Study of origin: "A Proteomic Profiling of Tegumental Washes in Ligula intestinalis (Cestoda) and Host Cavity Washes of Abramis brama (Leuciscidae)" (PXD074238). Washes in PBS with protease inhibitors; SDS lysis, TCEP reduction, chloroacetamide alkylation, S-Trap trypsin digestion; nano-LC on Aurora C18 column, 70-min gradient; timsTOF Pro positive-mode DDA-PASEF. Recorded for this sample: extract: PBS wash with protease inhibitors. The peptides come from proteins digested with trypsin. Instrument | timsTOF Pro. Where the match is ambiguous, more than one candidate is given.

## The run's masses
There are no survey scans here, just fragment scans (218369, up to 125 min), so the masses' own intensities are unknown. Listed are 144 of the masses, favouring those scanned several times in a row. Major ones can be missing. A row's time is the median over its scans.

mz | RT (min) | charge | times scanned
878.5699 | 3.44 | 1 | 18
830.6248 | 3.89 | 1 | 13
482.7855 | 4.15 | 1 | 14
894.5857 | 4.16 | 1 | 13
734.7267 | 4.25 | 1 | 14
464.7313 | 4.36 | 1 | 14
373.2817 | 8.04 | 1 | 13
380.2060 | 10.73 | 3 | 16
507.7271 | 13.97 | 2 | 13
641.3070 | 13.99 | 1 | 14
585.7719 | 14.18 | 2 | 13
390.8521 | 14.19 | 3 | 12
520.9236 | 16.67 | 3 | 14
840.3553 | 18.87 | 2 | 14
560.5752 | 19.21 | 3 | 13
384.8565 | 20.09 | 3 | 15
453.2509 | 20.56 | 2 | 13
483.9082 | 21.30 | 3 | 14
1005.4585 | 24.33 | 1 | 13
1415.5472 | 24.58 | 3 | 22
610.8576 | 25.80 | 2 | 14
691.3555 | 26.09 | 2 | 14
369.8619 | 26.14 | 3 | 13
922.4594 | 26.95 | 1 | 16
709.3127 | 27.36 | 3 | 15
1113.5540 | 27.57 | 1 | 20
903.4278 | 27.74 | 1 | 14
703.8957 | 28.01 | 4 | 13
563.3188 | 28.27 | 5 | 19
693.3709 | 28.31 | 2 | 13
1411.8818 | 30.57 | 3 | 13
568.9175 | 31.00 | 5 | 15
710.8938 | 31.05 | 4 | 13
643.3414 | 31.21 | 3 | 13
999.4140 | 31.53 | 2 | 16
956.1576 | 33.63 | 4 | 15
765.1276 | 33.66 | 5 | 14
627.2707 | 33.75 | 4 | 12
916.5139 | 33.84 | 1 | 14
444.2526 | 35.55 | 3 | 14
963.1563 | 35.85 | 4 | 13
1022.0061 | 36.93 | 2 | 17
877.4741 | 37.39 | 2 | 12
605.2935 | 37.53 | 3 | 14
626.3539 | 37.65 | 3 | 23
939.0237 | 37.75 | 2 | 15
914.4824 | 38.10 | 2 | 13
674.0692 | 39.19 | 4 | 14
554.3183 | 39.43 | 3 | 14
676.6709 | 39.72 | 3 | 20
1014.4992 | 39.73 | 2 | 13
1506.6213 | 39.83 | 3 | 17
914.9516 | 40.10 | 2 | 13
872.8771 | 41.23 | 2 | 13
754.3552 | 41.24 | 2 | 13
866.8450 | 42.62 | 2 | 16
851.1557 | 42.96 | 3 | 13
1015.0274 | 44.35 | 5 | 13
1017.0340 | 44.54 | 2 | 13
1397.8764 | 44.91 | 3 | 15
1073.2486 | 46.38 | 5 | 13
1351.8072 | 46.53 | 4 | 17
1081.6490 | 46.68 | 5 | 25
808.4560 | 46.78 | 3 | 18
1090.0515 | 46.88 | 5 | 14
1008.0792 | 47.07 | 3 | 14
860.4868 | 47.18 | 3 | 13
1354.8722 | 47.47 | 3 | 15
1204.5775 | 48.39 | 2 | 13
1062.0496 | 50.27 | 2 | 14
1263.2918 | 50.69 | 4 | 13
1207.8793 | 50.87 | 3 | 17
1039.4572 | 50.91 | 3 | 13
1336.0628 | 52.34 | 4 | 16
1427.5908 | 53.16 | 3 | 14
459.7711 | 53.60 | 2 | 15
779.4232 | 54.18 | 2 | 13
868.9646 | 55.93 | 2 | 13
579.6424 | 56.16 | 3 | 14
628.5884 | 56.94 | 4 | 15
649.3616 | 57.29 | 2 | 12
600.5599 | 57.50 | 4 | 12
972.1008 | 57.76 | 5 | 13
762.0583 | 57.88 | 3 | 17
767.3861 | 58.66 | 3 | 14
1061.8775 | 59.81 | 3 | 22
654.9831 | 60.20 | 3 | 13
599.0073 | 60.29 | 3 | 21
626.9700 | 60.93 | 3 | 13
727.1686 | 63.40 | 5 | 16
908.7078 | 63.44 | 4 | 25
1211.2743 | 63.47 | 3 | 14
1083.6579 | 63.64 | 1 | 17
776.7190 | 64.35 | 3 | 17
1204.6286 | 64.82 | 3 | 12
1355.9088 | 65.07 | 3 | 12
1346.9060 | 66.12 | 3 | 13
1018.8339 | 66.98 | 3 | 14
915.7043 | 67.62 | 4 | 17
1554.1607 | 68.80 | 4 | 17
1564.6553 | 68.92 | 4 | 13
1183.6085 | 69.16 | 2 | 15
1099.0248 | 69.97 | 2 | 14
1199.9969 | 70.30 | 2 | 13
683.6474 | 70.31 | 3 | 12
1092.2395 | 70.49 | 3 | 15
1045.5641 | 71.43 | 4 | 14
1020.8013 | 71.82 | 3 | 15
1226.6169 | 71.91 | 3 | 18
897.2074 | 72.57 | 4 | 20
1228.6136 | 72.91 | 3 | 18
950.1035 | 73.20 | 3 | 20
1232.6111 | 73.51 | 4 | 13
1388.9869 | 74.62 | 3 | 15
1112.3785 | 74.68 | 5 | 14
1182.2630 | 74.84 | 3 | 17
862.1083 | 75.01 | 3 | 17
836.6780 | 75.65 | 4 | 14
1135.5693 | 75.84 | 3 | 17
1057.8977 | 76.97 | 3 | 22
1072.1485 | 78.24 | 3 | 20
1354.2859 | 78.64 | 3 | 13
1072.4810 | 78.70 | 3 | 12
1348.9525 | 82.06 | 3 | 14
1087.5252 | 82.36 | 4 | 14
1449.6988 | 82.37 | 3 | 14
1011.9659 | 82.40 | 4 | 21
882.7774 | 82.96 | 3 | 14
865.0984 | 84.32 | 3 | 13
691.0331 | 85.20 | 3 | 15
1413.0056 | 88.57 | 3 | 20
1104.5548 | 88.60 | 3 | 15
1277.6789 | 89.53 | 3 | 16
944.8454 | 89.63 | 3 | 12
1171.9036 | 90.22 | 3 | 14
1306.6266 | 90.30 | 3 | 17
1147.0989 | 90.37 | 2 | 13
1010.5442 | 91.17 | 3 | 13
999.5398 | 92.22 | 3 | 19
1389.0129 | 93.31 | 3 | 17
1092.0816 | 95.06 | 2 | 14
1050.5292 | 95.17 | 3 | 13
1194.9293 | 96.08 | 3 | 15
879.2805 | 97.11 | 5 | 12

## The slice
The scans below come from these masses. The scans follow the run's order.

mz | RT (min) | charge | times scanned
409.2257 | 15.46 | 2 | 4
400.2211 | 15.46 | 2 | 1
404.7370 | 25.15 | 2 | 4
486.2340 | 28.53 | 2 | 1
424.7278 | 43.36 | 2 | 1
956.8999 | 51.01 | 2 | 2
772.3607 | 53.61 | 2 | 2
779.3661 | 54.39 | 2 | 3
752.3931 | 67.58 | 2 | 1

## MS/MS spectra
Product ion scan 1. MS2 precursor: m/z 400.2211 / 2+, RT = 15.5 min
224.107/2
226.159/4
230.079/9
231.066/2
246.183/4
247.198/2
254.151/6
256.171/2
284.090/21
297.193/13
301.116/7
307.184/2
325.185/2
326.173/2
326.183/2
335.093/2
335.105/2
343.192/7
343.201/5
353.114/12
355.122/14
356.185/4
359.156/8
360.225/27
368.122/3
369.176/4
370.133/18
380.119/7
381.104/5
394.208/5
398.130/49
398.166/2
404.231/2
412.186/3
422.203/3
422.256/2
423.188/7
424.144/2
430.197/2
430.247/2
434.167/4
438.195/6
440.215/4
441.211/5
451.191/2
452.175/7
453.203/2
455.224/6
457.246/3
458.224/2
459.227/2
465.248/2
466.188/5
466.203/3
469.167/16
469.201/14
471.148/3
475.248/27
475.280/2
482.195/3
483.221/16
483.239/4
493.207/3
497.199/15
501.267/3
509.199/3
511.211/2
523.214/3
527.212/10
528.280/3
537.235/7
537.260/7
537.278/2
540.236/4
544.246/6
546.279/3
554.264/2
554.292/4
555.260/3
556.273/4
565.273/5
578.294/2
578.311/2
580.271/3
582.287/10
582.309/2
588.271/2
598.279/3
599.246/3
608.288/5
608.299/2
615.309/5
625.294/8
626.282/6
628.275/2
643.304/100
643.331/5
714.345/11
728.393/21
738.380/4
What it could be:
1. ALS[Dehydrated]ADNVK | fairly confident
Annotation:
y2: 246.18
y3: 360.23
y4: 475.25
y5: 546.28
y6: 615.31
y7: 728.39
b3: 254.15
b4: 325.19
b5: 440.22
b6: 554.26
y3-NH3: 343.20
y4-H2O: 457.25
y4-NH3: 458.22
y5-H2O: 528.28
y6-NH3: 598.28
y7-NH3++: 356.19
b5-H2O: 422.20
b6-NH3: 537.24
a3: 226.16
a4: 297.19

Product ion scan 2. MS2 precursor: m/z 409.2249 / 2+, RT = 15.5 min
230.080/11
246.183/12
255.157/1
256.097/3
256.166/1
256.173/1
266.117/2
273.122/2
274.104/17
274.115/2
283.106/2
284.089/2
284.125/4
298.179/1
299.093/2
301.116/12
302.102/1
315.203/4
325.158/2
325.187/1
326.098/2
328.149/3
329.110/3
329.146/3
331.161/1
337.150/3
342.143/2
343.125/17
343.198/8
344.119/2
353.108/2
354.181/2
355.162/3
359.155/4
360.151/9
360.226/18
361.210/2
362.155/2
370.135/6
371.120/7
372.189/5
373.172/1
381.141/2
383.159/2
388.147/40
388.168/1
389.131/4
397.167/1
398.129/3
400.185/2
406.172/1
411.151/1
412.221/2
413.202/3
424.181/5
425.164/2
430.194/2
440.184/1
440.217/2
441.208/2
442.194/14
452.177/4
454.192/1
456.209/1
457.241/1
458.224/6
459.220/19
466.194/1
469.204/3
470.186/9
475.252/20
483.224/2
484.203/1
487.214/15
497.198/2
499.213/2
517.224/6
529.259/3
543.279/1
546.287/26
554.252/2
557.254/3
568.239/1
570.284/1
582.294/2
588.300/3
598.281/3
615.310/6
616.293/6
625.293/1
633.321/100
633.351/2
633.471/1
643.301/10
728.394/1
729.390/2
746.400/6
Against scan 1, the neutral mass is about 18.01 Da heavier. Shared peaks include that scan's y2, y3, y4 and y5. Shifted by that mass: that scan's b4 to 343.20, b5 to 458.22, y6 to 633.32, y7 to 746.40.
What it could be:
1. ALSADNVK | confident
Annotation:
y2: 246.18
y3: 360.23
y4: 475.25
y5: 546.29
y6: 633.32
y7: 746.40
b4: 343.20
b5: 458.22
y4-H2O: 457.24
y5-NH3: 529.26
y6-H2O: 615.31
y6-NH3: 616.29
y7-H2O: 728.39
b4-H2O: 325.19
b5-H2O: 440.22
b6-H2O: 554.25
a4: 315.20
internal-SAD: 274.10
internal-ADN: 301.12
internal-DNV: 329.15
internal-SADN: 388.15
internal-ADNV: 400.19

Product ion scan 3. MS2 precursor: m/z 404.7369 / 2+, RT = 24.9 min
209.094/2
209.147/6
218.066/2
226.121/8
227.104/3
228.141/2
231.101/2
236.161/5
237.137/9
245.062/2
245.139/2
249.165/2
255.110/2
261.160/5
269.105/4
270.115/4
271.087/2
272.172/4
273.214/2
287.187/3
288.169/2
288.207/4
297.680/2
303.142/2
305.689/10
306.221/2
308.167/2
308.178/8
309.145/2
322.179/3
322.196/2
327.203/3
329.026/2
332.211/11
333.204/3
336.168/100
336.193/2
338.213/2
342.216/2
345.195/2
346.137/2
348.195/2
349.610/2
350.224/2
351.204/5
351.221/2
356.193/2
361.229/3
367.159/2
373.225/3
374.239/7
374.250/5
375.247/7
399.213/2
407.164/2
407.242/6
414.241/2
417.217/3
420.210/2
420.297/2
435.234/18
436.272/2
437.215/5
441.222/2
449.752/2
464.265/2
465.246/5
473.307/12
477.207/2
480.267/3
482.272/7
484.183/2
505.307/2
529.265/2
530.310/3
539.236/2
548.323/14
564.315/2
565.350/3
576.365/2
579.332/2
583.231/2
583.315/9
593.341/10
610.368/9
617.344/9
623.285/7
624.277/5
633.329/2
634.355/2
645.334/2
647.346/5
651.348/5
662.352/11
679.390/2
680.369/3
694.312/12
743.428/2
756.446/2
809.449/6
What it could be:
1. [Formyl]-AVHVLNK | fairly confident
Annotation:
y2: 261.16
y3: 374.24
y4: 473.31
y5: 610.37
y5++: 305.69
b3: 336.17
b4: 435.23
b5: 548.32
b6: 662.35
y5-NH3: 593.34
b4-H2O: 417.22
b5-H2O: 530.31
b6-NH3: 645.33
a3: 308.17
a4: 407.24
internal-VH: 237.14
internal-VLN: 327.20
internal-HVLN: 464.27

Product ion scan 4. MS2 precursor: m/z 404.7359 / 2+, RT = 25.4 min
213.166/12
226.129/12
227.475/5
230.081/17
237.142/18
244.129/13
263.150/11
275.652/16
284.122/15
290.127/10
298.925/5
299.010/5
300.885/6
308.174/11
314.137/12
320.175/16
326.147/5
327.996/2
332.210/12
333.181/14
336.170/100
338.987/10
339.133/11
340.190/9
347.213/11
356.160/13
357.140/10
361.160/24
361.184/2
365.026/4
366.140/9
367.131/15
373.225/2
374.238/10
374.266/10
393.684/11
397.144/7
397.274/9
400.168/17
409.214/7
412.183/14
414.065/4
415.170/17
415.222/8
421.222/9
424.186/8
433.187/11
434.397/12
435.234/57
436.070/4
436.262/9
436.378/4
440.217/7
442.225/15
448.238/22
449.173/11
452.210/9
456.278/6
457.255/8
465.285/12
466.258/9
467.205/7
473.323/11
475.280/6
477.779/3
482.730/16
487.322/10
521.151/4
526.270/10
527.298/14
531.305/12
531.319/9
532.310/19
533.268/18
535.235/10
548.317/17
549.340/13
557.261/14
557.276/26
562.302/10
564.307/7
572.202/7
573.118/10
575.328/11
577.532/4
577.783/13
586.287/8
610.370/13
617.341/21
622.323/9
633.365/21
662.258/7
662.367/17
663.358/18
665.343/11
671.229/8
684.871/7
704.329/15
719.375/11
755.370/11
The same precursor as scan 3 and at about the same time. Recurring here: that scan's b3, b4, b5, b6, y3 and y5.
What it could be:
1. [Formyl]-AVHVLNK | leaning
Annotation:
y3: 374.24
y5: 610.37
b3: 336.17
b4: 435.23
b5: 548.32
b6: 662.37
y2-NH3: 244.13
y4-NH3: 456.28
a3: 308.17

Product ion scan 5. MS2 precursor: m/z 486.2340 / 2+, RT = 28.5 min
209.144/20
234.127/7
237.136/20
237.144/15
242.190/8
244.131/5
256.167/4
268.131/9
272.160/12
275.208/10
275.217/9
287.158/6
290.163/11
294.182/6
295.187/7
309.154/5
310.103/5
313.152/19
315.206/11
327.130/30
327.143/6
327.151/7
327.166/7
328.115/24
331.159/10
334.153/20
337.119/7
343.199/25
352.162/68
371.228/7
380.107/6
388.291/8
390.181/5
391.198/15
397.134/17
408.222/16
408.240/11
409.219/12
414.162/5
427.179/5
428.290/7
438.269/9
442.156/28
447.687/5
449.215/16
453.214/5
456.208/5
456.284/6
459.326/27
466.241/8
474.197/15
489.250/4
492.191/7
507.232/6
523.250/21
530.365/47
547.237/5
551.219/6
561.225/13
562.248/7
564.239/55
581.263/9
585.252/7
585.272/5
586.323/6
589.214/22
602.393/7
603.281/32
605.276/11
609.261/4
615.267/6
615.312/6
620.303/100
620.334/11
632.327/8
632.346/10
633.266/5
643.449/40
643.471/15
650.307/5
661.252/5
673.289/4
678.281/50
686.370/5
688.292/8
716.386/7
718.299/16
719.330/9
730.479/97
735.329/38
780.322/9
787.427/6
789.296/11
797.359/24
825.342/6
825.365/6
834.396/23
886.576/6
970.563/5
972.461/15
What it could be:
1. HVDPDNFK | confident
Annotation:
y2: 294.18
y3: 408.22
y4: 523.25
y5: 620.30
y6: 735.33
y7: 834.40
b2: 237.14
b3: 352.16
b4: 449.22
b5: 564.24
b6: 678.28
b7: 825.34
y3-NH3: 391.20
y5-NH3: 603.28
y6-NH3: 718.30
b3-H2O: 334.15
b6-NH3: 661.25
a7: 797.36
internal-PDN: 327.13
internal-DPD: 328.12
internal-VDPD: 427.18
internal-DPDN: 442.16
internal-PDNF: 474.20

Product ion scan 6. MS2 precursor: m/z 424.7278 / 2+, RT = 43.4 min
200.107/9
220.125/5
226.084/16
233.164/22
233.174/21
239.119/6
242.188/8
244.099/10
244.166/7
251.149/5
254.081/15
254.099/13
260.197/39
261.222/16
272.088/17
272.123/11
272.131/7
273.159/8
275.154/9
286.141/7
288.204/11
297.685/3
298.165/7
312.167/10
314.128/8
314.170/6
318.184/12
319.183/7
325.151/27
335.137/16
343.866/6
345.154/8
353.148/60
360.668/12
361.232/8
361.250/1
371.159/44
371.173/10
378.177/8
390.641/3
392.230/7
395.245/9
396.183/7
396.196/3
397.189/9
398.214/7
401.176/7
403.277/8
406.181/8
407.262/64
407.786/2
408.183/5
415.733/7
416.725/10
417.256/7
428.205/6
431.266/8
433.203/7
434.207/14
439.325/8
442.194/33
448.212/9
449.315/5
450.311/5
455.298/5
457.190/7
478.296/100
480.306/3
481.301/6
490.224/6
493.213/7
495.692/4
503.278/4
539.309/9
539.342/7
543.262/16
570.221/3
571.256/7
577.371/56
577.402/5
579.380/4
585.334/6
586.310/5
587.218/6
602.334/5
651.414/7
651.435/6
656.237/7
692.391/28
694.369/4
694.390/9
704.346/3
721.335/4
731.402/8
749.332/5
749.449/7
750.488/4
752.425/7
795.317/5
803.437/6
What it could be:
1. [Formyl]-AGDVAFIK | fairly confident
Annotation:
y2: 260.20
y3: 407.26
y4: 478.30
y5: 577.37
y6: 692.39
b3: 272.09
b4: 371.16
b5: 442.19
y2-H2O: 242.19
y7-H2O: 731.40
b3-H2O: 254.08
b4-H2O: 353.15
b6-H2O: 571.26
internal-GDV: 272.12
internal-DVA: 286.14
internal-VAF: 318.18
internal-VAFI: 431.27

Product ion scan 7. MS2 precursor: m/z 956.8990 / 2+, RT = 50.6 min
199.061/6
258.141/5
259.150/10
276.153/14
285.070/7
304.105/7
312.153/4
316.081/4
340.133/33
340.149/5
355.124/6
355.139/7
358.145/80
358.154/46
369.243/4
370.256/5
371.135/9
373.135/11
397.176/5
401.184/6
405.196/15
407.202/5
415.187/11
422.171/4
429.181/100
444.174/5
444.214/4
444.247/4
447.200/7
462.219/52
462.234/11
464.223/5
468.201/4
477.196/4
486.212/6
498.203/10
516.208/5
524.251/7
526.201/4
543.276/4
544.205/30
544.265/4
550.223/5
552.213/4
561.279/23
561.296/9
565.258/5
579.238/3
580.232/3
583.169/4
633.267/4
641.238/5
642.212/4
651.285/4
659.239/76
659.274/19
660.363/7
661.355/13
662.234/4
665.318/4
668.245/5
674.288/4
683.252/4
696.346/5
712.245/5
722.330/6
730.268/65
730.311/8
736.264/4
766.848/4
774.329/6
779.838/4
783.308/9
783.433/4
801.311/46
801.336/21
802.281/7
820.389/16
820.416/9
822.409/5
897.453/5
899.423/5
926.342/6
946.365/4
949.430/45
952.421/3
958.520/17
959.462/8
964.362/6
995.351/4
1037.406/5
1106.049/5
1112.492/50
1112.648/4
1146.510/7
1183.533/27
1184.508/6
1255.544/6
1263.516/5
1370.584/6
What it could be:
1. C[Pyro-carbamidomethyl]TLADDAAYEC[Carbamidomethyl]VVGEEK | leaning
Annotation:
y2: 276.15
y3: 405.20
y4: 462.22
y5: 561.30
y6: 660.36
y7: 820.39
y8: 949.43
y9: 1112.49
y10: 1183.53
b3: 358.15
b4: 429.18
b5: 544.21
b6: 659.24
b7: 730.27
b8: 801.31
b9: 964.36
y2-H2O: 258.14
y4-H2O: 444.21
y5-H2O: 543.28
y5-NH3: 544.27
b3-H2O: 340.13
b5-H2O: 526.20
b8-H2O: 783.31
b9-H2O: 946.37
a4: 401.18
internal-ADDA: 373.14
internal-YEC[Carbamidomethyl]V: 552.21

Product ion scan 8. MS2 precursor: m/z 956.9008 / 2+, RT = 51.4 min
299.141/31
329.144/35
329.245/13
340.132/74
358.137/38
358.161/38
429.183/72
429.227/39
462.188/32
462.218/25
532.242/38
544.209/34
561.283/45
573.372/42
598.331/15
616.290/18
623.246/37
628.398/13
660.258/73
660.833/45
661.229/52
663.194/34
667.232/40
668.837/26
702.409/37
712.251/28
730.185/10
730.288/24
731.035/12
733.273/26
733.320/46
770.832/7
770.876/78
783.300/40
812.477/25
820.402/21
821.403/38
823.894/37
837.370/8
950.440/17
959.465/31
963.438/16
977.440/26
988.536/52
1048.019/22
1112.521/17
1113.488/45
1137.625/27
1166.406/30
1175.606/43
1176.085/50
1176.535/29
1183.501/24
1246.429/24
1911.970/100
What it could be:
1. C[Pyro-carbamidomethyl]TLADDAAYEC[Carbamidomethyl]VVGEEK | tentative
Annotation:
y4: 462.22
y5: 561.28
y7: 820.40
b3: 358.14
b4: 429.18
b5: 544.21
b3-H2O: 340.13
b7-H2O: 712.25
b8-H2O: 783.30

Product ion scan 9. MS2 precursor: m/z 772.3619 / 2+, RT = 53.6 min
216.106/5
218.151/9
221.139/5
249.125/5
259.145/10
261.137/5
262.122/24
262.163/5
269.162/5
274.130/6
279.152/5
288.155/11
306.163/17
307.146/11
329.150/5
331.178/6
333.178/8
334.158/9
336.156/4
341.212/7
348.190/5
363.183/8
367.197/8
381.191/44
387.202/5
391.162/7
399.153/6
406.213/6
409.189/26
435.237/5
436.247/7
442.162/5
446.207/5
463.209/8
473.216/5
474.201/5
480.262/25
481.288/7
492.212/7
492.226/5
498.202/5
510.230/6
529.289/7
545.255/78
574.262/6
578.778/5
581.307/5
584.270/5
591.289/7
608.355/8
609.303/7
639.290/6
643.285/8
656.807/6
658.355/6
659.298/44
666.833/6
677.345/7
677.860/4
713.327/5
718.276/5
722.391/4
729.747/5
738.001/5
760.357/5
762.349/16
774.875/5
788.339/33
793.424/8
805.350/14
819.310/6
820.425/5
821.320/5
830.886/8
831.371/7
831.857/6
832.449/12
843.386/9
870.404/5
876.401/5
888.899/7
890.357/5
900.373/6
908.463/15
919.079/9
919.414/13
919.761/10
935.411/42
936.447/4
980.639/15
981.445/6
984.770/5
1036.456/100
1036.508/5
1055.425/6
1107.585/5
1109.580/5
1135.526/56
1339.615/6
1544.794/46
What it could be:
1. GFGFVTFENPDDAK | confident
Annotation:
y2: 218.15
y3: 333.18
y5: 545.26
y6: 659.30
y7: 788.34
y8: 935.41
y9: 1036.46
y10: 1135.53
y12: 1339.62
b3: 262.12
b4: 409.19
b6: 609.30
b6-H2O: 591.29
b9-H2O: 981.45
a4: 381.19
a6: 581.31
internal-FVT: 348.19
internal-FEN: 391.16
internal-PDDA: 399.15
internal-TFEN: 492.21

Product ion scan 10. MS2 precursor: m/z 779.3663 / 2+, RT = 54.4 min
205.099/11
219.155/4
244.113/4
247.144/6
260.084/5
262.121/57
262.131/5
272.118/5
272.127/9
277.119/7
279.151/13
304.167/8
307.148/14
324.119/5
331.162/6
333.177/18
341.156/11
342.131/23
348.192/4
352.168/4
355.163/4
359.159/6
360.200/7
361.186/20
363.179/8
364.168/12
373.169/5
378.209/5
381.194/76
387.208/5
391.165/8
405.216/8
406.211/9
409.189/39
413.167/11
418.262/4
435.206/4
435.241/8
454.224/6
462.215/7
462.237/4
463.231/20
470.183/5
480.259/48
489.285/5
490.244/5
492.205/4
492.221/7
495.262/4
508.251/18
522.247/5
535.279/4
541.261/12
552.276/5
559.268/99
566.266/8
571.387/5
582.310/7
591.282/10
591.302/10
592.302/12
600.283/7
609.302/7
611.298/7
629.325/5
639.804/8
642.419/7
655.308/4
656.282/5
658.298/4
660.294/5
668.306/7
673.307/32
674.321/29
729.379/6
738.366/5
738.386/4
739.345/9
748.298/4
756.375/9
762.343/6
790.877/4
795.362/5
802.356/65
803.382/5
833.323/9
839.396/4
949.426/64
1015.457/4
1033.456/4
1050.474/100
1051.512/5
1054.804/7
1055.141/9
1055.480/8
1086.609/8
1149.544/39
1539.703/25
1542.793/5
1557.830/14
What it could be: unassigned

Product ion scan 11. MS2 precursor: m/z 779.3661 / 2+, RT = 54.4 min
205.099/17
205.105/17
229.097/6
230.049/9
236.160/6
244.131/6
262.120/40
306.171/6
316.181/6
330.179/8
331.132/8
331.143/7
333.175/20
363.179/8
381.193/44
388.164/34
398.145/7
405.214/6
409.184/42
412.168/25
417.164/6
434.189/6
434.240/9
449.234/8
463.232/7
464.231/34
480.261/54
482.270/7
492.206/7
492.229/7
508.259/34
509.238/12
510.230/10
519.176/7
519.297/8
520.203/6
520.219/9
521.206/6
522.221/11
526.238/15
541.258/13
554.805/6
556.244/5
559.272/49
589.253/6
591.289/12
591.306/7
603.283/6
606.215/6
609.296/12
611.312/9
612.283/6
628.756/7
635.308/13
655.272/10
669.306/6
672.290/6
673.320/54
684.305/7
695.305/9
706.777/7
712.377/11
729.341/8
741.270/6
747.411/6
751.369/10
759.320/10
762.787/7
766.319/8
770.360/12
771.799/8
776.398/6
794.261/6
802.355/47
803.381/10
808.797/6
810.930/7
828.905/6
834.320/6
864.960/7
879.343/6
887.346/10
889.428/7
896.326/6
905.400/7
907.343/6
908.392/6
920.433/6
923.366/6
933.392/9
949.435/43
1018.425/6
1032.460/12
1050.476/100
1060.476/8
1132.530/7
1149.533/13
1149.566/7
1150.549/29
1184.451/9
What it could be: unidentified

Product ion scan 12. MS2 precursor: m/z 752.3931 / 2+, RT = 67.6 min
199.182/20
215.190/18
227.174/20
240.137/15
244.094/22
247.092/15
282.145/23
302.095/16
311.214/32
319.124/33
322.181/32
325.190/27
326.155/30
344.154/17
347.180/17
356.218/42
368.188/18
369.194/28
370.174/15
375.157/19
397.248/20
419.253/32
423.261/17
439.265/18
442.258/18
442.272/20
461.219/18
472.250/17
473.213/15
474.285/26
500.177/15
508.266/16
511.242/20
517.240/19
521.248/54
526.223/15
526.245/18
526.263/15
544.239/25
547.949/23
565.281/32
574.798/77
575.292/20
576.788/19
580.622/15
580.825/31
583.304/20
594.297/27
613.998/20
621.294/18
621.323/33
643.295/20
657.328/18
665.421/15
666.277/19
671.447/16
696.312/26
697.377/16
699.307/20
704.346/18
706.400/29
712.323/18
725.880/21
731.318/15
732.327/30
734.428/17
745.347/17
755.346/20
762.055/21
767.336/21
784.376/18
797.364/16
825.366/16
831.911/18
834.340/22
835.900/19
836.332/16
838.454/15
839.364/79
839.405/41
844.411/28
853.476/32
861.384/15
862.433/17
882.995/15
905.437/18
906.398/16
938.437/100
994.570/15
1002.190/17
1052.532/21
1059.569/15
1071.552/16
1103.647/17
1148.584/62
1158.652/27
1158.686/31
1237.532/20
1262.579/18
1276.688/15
What it could be:
1. LLEPIVSMSDMLR | confident
Annotation:
y5: 621.29
y7: 839.36
y8: 938.44
y9++: 526.26
y10: 1148.58
y10++: 574.80
b2: 227.17
b3: 356.22
b6: 665.42
y4-NH3: 517.24
y8-NH3++: 461.22
b7-H2O: 734.43
a2: 199.18

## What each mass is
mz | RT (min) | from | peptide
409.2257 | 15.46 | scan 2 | ALSADNVK
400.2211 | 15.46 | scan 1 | ALS[Dehydrated]ADNVK
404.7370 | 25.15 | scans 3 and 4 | [Formyl]-AVHVLNK
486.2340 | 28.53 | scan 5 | HVDPDNFK
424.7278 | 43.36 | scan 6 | [Formyl]-AGDVAFIK
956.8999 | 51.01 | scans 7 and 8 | C[Pyro-carbamidomethyl]TLADDAAYEC[Carbamidomethyl]VVGEEK (uncertain)
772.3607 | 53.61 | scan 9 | GFGFVTFENPDDAK
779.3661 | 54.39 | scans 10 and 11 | unlabelled
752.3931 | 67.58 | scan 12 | LLEPIVSMSDMLR